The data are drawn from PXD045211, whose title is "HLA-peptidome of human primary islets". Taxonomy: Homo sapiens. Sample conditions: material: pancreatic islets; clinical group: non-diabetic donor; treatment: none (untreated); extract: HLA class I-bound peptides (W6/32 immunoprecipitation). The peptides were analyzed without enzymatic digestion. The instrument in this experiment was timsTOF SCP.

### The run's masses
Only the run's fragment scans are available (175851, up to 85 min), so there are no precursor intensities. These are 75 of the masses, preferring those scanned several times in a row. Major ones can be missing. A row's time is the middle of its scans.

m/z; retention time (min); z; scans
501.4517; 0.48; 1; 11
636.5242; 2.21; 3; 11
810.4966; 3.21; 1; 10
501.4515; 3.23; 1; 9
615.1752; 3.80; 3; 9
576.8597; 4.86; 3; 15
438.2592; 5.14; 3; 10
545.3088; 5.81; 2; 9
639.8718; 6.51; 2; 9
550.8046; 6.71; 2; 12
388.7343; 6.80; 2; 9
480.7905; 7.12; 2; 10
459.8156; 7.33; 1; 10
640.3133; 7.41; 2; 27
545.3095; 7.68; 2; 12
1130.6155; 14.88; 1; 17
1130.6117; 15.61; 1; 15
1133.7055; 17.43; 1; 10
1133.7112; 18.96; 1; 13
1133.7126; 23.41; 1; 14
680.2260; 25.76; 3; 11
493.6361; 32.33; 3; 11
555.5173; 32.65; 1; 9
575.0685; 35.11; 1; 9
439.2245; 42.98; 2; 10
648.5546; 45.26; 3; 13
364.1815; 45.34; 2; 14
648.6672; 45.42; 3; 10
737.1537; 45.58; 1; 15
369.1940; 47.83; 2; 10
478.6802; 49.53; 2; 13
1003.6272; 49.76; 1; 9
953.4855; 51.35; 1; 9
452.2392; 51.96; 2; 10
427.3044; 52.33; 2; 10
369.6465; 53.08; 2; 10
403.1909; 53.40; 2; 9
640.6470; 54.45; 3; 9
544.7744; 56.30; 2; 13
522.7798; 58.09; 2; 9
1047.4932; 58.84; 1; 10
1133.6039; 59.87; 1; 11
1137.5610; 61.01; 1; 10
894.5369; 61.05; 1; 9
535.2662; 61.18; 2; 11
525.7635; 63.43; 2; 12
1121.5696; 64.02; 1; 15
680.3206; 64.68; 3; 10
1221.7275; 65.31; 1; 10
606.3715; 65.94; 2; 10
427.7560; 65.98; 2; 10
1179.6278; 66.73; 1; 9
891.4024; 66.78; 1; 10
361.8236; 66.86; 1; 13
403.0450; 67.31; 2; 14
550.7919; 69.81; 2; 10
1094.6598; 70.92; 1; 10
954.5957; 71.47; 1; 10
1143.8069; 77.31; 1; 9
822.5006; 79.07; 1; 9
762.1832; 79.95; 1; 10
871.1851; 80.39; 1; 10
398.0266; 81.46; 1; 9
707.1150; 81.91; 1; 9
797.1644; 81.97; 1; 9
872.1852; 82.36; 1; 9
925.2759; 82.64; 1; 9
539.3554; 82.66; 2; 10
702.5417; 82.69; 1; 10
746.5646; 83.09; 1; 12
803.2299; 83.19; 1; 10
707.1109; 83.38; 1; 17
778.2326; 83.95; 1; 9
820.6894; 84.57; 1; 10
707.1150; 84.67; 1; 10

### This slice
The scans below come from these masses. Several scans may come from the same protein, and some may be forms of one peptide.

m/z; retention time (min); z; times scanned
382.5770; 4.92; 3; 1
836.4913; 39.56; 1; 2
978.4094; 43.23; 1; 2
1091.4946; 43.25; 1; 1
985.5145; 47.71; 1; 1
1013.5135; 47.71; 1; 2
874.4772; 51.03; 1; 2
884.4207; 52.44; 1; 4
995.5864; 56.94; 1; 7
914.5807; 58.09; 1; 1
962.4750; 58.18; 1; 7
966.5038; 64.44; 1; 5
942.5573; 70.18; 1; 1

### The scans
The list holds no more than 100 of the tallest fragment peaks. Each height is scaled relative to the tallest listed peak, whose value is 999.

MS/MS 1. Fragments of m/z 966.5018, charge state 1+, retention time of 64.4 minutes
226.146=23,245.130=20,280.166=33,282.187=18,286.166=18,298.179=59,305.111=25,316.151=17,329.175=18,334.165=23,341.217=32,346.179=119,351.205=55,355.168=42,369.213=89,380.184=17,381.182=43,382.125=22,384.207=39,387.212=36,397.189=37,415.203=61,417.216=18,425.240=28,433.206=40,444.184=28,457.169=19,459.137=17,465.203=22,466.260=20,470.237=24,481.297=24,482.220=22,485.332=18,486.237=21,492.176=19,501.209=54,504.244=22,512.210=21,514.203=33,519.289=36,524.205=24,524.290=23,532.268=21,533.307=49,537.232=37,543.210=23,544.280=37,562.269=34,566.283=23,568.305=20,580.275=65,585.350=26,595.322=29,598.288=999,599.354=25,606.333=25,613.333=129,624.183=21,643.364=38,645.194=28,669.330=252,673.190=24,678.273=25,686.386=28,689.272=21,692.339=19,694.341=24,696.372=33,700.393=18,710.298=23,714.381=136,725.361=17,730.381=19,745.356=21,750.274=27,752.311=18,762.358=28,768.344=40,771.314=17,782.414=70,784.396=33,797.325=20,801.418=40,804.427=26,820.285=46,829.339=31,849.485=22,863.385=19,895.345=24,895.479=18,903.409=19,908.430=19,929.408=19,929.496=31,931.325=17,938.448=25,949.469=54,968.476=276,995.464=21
Best match: SPLAPFTSF (high)
Source protein: DNA repair protein RAD51 homolog 2 (RAD51B, O15315)
Explained peaks:
- 598.288: y5
- 669.330: y6
- 782.414: y7
- 298.179: b3
- 369.213: b4
- 466.260: b5
- 613.333: b6
- 714.381: b7
- 801.418: b8
- 580.275: y5-H2O
- 351.205: b4-H2O
- 595.322: b6-H2O
- 696.372: b7-H2O
- 341.217: a4
- 686.386: a7
- 949.469: precursor-NH3
- 245.130: internal PF
- 282.187: internal PLA
- 346.179: internal PFT
- 417.216: internal APFT
- 433.206: internal PFTS

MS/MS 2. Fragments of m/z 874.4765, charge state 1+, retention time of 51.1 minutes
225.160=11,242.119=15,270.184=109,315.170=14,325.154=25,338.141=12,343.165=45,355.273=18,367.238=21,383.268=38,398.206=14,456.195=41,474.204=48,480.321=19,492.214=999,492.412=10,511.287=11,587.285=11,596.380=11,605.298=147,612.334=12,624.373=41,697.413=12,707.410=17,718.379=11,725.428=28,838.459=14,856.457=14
Best match: GVLLPGSTM (high)
Source protein: Lon protease homolog 2, peroxisomal (LONP2, Q86WA8)
Explained peaks:
- 338.141: y3
- 492.214: y5
- 605.298: y6
- 718.379: y7
- 270.184: b3
- 383.268: b4
- 480.321: b5
- 624.373: b7
- 725.428: b8
- 474.204: y5-H2O
- 587.285: y6-H2O
- 707.410: b8-H2O
- 355.273: a4
- 596.380: a7
- 856.457: precursor-H2O
- 242.119: internal PGS
- 343.165: internal PGST

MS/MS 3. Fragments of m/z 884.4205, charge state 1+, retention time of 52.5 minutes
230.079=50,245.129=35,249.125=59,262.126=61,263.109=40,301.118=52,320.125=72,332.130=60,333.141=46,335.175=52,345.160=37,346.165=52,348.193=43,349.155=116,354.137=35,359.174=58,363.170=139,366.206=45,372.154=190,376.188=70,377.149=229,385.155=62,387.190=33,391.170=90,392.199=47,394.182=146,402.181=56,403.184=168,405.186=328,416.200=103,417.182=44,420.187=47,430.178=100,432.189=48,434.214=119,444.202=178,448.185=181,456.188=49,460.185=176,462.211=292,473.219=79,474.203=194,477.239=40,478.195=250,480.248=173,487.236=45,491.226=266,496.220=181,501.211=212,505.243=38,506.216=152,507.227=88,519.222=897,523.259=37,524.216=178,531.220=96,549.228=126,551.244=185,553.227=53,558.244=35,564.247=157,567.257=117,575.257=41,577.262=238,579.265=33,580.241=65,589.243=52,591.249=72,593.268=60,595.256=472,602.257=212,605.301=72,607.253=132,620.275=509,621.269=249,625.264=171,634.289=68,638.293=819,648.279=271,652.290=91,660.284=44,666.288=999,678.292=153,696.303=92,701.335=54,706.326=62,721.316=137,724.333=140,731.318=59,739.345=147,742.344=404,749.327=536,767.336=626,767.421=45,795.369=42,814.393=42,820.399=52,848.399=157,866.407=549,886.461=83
Best match: AAFDGGFTV (high)
Source protein: Lon protease homolog 2, peroxisomal (LONP2, Q86WA8)
Explained peaks:
- 366.206: y3
- 480.248: y5
- 742.344: y7
- 405.186: b4
- 462.211: b5
- 519.222: b6
- 666.288: b7
- 767.336: b8
- 348.193: y3-H2O
- 577.262: y6-H2O
- 724.333: y7-H2O
- 795.369: y8-H2O
- 444.202: b5-H2O
- 501.211: b6-H2O
- 648.279: b7-H2O
- 749.327: b8-H2O
- 491.226: a6
- 638.293: a7
- 739.345: a8
- 866.407: precursor-H2O
- 230.079: internal DGG
- 249.125: internal FT
- 320.125: internal FDG
- 363.170: internal GGFT
- 377.149: internal FDGG

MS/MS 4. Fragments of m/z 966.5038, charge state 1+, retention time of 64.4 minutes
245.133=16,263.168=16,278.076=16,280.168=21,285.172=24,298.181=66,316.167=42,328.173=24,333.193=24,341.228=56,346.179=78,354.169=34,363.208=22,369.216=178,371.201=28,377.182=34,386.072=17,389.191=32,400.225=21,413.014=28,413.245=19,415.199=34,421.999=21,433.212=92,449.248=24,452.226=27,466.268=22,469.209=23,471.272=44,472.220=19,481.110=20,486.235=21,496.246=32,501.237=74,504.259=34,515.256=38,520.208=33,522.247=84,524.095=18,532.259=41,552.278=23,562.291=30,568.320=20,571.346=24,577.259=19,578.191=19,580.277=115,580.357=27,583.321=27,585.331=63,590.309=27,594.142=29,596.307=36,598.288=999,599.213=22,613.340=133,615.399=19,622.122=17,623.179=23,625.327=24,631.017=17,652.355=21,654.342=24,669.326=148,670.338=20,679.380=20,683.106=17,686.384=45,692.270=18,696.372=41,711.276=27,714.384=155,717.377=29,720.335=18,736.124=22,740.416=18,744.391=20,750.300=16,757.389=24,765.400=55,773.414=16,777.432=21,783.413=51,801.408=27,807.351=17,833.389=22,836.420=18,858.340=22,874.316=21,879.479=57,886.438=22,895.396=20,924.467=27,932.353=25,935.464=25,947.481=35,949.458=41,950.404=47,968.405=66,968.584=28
Same precursor as scan 1 and at about the same time. The peaks in common include scan 1's b3, b4, b5, b6, b7, b8, y5 and y6.
Best match: SPLAPFTSF (high)
Source protein: DNA repair protein RAD51 homolog 2 (RAD51B, O15315)
Explained peaks:
- 354.169: y3
- 501.237: y4
- 598.288: y5
- 669.326: y6
- 879.479: y8
- 298.181: b3
- 369.216: b4
- 466.268: b5
- 613.340: b6
- 714.384: b7
- 801.408: b8
- 580.277: y5-H2O
- 696.372: b7-H2O
- 783.413: b8-H2O
- 686.384: a7
- 773.414: a8
- 949.458: precursor-NH3
- 245.133: internal PF
- 316.167: internal APF
- 328.173: internal PFT-H2O
- 346.179: internal PFT
- 433.212: internal PFTS
- 670.338: y6 isotope

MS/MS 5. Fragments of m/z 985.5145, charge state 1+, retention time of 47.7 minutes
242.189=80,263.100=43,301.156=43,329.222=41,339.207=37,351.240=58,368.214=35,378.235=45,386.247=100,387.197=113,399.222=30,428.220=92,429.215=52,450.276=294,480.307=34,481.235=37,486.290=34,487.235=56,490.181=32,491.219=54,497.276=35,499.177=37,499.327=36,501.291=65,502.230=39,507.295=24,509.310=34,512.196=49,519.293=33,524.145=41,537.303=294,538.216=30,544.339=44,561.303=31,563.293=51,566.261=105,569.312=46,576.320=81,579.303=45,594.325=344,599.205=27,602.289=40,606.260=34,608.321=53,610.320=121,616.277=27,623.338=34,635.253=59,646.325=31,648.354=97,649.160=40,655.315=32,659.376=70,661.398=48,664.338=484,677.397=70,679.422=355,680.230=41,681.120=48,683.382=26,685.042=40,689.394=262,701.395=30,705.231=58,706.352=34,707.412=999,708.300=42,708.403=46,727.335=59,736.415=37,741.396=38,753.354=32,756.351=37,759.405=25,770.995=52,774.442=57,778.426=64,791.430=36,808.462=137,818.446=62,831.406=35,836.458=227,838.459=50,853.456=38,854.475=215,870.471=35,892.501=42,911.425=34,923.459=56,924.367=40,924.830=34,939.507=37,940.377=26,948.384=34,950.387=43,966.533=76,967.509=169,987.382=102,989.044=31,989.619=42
Best match: [Gln->pyro-Glu]-QPLKSGIEM (high)
Source protein: Peroxisome biogenesis factor 2 (PEX2, P28328)
Explained peaks:
- 664.338: y6
- 450.276: b4
- 537.303: b5
- 594.325: b6
- 707.412: b7
- 836.458: b8
- 646.325: y6-H2O
- 759.405: y7-H2O
- 519.293: b5-H2O
- 576.320: b6-H2O
- 689.394: b7-H2O
- 818.446: b8-H2O
- 509.310: a5
- 679.422: a7
- 808.462: a8
- 967.509: precursor-H2O
- 242.189: internal LK
- 329.222: internal LKS
- 386.247: internal LKSG
- 708.403: b7 isotope

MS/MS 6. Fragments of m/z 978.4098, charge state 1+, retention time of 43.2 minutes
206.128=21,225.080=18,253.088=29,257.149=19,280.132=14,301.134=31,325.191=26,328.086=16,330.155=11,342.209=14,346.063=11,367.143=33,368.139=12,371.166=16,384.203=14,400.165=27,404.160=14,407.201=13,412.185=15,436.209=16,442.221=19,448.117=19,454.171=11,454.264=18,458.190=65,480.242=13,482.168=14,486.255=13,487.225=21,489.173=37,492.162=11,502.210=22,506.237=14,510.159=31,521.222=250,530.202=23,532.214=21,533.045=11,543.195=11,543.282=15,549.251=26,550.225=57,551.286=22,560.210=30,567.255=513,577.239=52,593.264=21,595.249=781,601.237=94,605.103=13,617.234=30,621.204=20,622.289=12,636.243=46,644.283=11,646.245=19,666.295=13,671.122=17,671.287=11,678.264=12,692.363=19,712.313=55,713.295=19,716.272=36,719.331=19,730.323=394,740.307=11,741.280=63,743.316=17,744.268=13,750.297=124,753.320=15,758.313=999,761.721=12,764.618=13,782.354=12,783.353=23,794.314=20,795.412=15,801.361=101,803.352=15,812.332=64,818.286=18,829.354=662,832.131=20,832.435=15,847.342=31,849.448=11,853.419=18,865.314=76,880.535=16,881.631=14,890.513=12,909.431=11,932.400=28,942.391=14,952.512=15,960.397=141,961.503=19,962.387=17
Best match: LDNDHYAM (high)
Source protein: Lon protease homolog 2, peroxisomal (LONP2, Q86WA8)
Explained peaks:
- 521.222: y4
- 636.243: y5
- 750.297: y6
- 865.314: y7
- 458.190: b4
- 595.249: b5
- 758.313: b6
- 829.354: b7
- 577.239: b5-H2O
- 740.307: b6-H2O
- 741.280: b6-NH3
- 812.332: b7-NH3
- 567.255: a5
- 730.323: a6
- 801.361: a7
- 960.397: precursor-H2O
- 301.134: internal HY
- 367.143: internal NDH
- 482.168: internal DNDH
- 530.202: internal NDHY

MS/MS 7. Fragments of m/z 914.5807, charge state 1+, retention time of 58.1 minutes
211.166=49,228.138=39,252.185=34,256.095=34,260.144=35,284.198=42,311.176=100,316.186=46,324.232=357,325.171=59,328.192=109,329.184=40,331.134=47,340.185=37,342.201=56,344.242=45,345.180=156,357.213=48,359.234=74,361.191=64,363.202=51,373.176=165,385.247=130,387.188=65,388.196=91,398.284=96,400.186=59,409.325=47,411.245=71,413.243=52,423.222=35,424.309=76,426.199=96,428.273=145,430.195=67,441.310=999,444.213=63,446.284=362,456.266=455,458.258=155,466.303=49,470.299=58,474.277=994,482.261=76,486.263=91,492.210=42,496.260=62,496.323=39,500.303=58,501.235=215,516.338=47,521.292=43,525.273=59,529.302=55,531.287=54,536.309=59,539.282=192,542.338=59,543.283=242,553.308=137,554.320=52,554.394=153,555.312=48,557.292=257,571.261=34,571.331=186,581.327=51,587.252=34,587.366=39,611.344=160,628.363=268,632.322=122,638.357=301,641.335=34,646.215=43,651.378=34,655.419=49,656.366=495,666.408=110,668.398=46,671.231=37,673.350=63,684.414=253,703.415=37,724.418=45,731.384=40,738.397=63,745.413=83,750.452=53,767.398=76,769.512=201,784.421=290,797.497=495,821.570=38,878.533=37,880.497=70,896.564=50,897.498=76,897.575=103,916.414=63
Best match: KMTIPLLV (high)
Source protein: Lon protease homolog 2, peroxisomal (LONP2, Q86WA8)
Explained peaks:
- 441.310: y4
- 554.394: y5
- 260.144: b2
- 361.191: b3
- 474.277: b4
- 571.331: b5
- 684.414: b6
- 797.497: b7
- 456.266: b4-H2O
- 666.408: b6-H2O
- 446.284: a4
- 769.512: a7
- 896.564: precursor-H2O
- 324.232: internal IPL

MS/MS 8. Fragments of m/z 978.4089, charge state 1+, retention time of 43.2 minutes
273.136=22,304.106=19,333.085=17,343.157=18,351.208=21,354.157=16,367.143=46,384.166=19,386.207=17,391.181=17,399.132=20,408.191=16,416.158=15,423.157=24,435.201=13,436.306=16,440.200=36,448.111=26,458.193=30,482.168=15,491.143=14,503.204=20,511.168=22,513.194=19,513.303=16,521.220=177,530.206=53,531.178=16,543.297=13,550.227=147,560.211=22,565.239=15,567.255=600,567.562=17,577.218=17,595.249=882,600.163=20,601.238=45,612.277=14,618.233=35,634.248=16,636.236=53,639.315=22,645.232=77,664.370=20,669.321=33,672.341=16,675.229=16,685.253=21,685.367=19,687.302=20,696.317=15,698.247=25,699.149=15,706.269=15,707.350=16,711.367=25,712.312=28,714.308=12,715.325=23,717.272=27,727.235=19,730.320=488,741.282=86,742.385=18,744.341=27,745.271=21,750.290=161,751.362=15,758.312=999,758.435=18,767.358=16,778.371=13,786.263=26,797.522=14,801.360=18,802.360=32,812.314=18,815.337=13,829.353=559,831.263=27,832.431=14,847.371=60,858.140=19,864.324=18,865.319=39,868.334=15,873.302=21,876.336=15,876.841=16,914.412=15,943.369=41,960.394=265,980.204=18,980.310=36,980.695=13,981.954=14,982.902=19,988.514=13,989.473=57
Same precursor as scan 6 and at about the same time. Recurring here: that scan's b4, b5, b6, b7, y4, y6 and y7.
Best match: LDNDHYAM (high)
Source protein: Lon protease homolog 2, peroxisomal (LONP2, Q86WA8)
Explained peaks:
- 384.166: y3
- 521.220: y4
- 750.290: y6
- 865.319: y7
- 343.157: b3
- 458.193: b4
- 595.249: b5
- 758.312: b6
- 829.353: b7
- 503.204: y4-H2O
- 618.233: y5-H2O
- 741.282: b6-NH3
- 812.314: b7-NH3
- 567.255: a5
- 730.320: a6
- 801.360: a7
- 960.394: precursor-H2O
- 367.143: internal NDH
- 416.158: internal DHY
- 482.168: internal DNDH
- 530.206: internal NDHY

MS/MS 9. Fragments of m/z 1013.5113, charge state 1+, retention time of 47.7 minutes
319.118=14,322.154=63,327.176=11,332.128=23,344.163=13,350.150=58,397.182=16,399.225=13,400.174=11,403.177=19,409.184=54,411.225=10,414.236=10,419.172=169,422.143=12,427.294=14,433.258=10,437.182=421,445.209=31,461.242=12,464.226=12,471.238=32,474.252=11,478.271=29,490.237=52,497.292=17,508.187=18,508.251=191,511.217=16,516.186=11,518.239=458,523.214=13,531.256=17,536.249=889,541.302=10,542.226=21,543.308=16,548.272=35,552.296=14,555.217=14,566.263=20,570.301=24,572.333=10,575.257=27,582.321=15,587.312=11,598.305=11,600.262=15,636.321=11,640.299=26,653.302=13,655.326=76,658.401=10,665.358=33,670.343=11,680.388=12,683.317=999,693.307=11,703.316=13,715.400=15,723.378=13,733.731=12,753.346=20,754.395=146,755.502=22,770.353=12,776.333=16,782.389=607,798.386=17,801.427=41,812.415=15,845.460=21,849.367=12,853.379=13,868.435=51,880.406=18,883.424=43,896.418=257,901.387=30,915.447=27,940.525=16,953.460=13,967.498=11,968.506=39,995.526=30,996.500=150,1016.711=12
Best match: [Gln->pyro-Glu]-QTHSVFVNV (high)
Source protein: Ribosome maturation protein SBDS (SBDS, Q9Y3A5)
Explained peaks:
- 478.271: y4
- 801.427: y7
- 350.150: b3
- 437.182: b4
- 536.249: b5
- 683.317: b6
- 782.389: b7
- 896.418: b8
- 461.242: y4-NH3
- 419.172: b4-H2O
- 518.239: b5-H2O
- 322.154: a3
- 409.184: a4
- 508.251: a5
- 655.326: a6
- 754.395: a7
- 868.435: a8
- 996.500: precursor-NH3
- 471.238: internal HSVF

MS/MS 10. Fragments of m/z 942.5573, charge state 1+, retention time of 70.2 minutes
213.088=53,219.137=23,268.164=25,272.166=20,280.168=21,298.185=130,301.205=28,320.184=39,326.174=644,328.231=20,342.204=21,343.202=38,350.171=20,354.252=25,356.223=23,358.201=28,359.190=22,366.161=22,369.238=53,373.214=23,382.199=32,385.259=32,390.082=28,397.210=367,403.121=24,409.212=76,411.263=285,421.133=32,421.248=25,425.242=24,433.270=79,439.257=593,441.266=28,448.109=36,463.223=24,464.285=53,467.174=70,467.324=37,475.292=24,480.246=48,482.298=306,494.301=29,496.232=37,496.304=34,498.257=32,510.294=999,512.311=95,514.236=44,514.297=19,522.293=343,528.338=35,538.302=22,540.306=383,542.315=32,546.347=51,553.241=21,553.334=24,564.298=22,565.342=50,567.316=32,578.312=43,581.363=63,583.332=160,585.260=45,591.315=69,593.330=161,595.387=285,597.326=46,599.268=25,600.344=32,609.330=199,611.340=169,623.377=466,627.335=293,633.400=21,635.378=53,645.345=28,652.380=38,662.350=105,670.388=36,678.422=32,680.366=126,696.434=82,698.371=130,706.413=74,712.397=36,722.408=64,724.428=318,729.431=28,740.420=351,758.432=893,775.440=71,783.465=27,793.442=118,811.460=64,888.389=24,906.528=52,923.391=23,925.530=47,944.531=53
Best match: PDIALTLSL (low); or ALPDILTSI (very low)
More than one peptide fits the precursor and some of the fragments.
Explained peaks, assuming the first:
- 219.137: y2
- 433.270: y4
- 546.347: y5
- 213.088: b2
- 326.174: b3
- 397.210: b4
- 510.294: b5
- 611.340: b6
- 724.428: b7
- 811.460: b8
- 528.338: y5-H2O
- 593.330: b6-H2O
- 706.413: b7-H2O
- 793.442: b8-H2O
- 482.298: a5
- 696.434: a7
- 783.465: a8
- 925.530: precursor-NH3

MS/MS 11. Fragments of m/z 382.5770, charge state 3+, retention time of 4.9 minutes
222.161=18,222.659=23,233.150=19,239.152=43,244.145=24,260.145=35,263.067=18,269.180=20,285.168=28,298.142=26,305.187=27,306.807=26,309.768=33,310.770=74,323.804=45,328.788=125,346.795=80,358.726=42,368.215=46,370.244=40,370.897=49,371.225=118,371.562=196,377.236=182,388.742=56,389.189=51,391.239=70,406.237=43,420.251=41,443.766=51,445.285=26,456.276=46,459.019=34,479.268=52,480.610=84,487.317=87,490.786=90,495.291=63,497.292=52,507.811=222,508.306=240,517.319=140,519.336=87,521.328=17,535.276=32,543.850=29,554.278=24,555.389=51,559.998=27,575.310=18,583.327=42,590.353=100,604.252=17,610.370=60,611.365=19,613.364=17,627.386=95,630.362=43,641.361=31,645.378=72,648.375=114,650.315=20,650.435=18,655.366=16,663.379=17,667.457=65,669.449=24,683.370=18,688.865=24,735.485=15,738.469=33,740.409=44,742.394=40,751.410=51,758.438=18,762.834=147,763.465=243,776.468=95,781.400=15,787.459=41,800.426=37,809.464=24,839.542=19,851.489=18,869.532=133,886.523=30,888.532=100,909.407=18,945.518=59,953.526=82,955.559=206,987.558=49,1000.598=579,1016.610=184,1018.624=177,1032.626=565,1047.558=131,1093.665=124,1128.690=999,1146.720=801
Best match: KQLKEKMKI (high)
Source protein: Ribosome maturation protein SBDS (SBDS, Q9Y3A5)
Explained peaks:
- 391.239: y3
- 519.336: y4
- 648.375: y5
- 776.468: y6
- 388.742: y6++
- 445.285: y7++
- 370.244: b3
- 627.386: b5
- 886.523: b7
- 443.766: b7++
- 507.811: b8++
- 630.362: y5-H2O
- 1000.598: y8-NH3
- 239.152: b2-H2O
- 610.370: b5-NH3
- 305.187: b5-H2O++
- 738.469: b6-NH3
- 508.306: b8++ isotope
- 611.365: b5-NH3 isotope

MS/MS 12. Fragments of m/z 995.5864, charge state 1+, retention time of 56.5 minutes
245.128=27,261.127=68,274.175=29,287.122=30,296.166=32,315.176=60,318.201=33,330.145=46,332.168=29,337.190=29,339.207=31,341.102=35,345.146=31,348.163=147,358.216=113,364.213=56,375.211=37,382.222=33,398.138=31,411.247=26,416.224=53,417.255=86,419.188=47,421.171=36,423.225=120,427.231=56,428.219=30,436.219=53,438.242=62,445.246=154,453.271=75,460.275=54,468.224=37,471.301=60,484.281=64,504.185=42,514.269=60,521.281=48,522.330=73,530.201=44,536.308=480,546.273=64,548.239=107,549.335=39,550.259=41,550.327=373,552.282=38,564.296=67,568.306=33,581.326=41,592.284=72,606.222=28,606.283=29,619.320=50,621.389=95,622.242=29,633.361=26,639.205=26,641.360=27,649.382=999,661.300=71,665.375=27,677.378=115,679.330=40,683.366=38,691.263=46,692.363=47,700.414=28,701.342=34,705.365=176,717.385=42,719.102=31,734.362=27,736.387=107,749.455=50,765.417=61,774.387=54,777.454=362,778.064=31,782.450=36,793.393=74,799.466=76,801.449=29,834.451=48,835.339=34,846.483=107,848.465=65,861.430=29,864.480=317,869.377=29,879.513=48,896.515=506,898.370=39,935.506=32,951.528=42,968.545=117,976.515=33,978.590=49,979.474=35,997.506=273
Best match: VPPEIIQSL (fairly high)
Source protein: Protein SDA1 homolog (SDAD1, Q9NVU7)
Explained peaks:
- 460.275: y4
- 799.466: y7
- 896.515: y8
- 423.225: b4
- 536.308: b5
- 649.382: b6
- 777.454: b7
- 864.480: b8
- 782.450: y7-NH3
- 846.483: b8-H2O
- 621.389: a6
- 749.455: a7
- 453.271: internal PEII
- 484.281: internal EIIQ
- 550.327: internal PPEII
- 581.326: internal PEIIQ

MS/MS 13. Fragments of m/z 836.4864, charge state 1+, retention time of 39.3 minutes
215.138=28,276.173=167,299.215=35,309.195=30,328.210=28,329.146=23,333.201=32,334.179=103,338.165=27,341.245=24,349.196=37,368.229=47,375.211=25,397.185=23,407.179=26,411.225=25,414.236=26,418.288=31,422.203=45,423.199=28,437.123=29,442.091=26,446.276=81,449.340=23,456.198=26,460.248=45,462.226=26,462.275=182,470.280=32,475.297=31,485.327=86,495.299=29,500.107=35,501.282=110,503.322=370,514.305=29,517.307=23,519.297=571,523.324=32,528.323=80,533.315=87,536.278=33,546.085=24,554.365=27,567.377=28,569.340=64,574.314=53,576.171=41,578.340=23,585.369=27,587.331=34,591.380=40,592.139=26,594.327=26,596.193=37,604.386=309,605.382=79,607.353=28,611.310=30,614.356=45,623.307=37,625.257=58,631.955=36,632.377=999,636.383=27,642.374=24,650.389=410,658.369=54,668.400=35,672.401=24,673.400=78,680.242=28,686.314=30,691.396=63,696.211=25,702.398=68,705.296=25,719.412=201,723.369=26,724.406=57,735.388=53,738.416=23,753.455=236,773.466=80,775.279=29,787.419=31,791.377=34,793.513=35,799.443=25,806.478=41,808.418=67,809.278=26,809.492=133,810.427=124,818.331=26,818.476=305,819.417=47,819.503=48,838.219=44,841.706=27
Best match: SVFKGISV (high)
Source protein: HEAT repeat-containing protein 1 (HEATR1, Q9H583)
Explained peaks:
- 503.322: y5
- 650.389: y6
- 334.179: b3
- 462.275: b4
- 519.297: b5
- 632.377: b6
- 719.412: b7
- 501.282: b5-H2O
- 702.398: b7-NH3
- 604.386: a6
- 818.476: precursor-H2O
- 276.173: internal FK
- 299.215: internal KGI
- 446.276: internal FKGI
- 605.382: a6 isotope

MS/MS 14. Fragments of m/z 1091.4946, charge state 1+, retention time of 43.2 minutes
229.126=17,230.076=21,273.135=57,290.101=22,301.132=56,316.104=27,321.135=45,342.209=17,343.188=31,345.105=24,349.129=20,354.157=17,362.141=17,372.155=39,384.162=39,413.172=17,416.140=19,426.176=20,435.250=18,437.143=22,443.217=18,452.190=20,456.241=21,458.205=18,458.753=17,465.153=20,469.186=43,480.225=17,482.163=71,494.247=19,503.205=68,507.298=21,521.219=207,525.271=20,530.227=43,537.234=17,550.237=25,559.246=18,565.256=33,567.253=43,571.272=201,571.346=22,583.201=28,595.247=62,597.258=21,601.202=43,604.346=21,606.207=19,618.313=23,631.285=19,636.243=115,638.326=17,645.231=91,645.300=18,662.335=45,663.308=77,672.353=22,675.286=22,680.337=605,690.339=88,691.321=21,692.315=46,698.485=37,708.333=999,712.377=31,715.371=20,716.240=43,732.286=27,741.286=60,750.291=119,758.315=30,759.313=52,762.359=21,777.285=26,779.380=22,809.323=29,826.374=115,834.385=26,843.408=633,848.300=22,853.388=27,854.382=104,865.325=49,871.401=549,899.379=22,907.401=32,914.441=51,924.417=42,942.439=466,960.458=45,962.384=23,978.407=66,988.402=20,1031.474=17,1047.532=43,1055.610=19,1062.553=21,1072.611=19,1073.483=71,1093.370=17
Compared with scan 6, the neutral mass is about 113.08 Da heavier. The peaks in common include scan 6's y4, y5, y6 and y7. Shifted by that mass: scan 6's b4 to 571.272 (b5 here), b5 to 708.333 (b6 here), b6 to 871.401 (b7 here), b7 to 942.439 (b8 here).
Best match: LLDNDHYAM (high)
Source protein: Lon protease homolog 2, peroxisomal (LONP2, Q86WA8)
Explained peaks:
- 384.162: y3
- 521.219: y4
- 636.243: y5
- 750.291: y6
- 865.325: y7
- 978.407: y8
- 342.209: b3
- 456.241: b4
- 571.272: b5
- 708.333: b6
- 871.401: b7
- 942.439: b8
- 503.205: y4-H2O
- 732.286: y6-H2O
- 848.300: y7-NH3
- 690.339: b6-H2O
- 691.321: b6-NH3
- 853.388: b7-H2O
- 854.382: b7-NH3
- 924.417: b8-H2O
- 680.337: a6
- 843.408: a7
- 914.441: a8
- 1073.483: precursor-H2O
- 230.076: internal DN
- 273.135: internal HY-CO
- 301.132: internal HY
- 345.105: internal DND
- 482.163: internal DNDH

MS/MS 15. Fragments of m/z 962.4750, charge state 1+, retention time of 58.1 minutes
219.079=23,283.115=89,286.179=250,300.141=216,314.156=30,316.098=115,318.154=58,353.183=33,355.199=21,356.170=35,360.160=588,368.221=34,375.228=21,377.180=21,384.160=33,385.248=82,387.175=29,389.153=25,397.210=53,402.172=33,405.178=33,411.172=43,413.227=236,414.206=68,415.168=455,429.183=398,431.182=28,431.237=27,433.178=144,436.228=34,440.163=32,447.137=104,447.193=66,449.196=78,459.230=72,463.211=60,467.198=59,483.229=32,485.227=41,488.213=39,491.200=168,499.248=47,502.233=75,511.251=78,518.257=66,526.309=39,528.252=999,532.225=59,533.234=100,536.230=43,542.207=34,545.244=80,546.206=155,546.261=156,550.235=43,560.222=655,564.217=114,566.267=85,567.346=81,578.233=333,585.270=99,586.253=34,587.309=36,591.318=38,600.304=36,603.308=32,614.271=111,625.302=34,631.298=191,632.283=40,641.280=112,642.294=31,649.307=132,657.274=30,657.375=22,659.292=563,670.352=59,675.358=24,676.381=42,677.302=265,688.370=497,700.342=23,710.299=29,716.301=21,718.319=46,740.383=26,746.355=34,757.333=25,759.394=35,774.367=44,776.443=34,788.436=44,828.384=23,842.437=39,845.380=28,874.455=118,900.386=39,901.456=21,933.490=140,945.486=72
Best match: MLDMSVPAV (high)
Source protein: Lon protease homolog 2, peroxisomal (LONP2, Q86WA8)
Explained peaks:
- 286.179: y3
- 385.248: y4
- 603.308: y6
- 718.319: y7
- 360.160: b3
- 491.200: b4
- 578.233: b5
- 677.302: b6
- 774.367: b7
- 845.380: b8
- 700.342: y7-H2O
- 560.222: b5-H2O
- 659.292: b6-H2O
- 463.211: a4
- 550.235: a5
- 649.307: a6
- 746.355: a7
- 300.141: internal MSV-H2O
- 318.154: internal MSV
- 355.199: internal SVPA
- 433.178: internal DMSV
- 447.193: internal LDMS

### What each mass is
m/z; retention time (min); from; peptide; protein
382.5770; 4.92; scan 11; KQLKEKMKI; SBDS
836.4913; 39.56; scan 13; SVFKGISV; HEATR1
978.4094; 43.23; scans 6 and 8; LDNDHYAM; LONP2
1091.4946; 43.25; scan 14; LLDNDHYAM; LONP2
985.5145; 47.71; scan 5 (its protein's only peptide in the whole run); [Gln->pyro-Glu]-QPLKSGIEM; PEX2 (rests on one peptide)
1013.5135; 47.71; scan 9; [Gln->pyro-Glu]-QTHSVFVNV; SBDS
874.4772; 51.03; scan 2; GVLLPGSTM; LONP2
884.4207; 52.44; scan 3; AAFDGGFTV; LONP2
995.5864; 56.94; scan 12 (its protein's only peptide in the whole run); VPPEIIQSL; SDAD1 (rests on one peptide)
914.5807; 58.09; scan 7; KMTIPLLV; LONP2
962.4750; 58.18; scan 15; MLDMSVPAV; LONP2
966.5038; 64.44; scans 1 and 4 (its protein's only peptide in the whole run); SPLAPFTSF; RAD51B (rests on one peptide)
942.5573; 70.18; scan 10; PDIALTLSL (uncertain); -

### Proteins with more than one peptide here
- Scans 2, 3, 6, 7, 8, 14 and 15: 6 peptides of Lon protease homolog 2, peroxisomal (LONP2, Q86WA8). These scans cover residues 21-29, 160-168, 212-219, 338-346 and 833-841 of its 852 residues.
- Scans 9 and 11: 2 peptides of Ribosome maturation protein SBDS (SBDS, Q9Y3A5). These scans cover residues 52-60 and 159-167 of its 250 residues.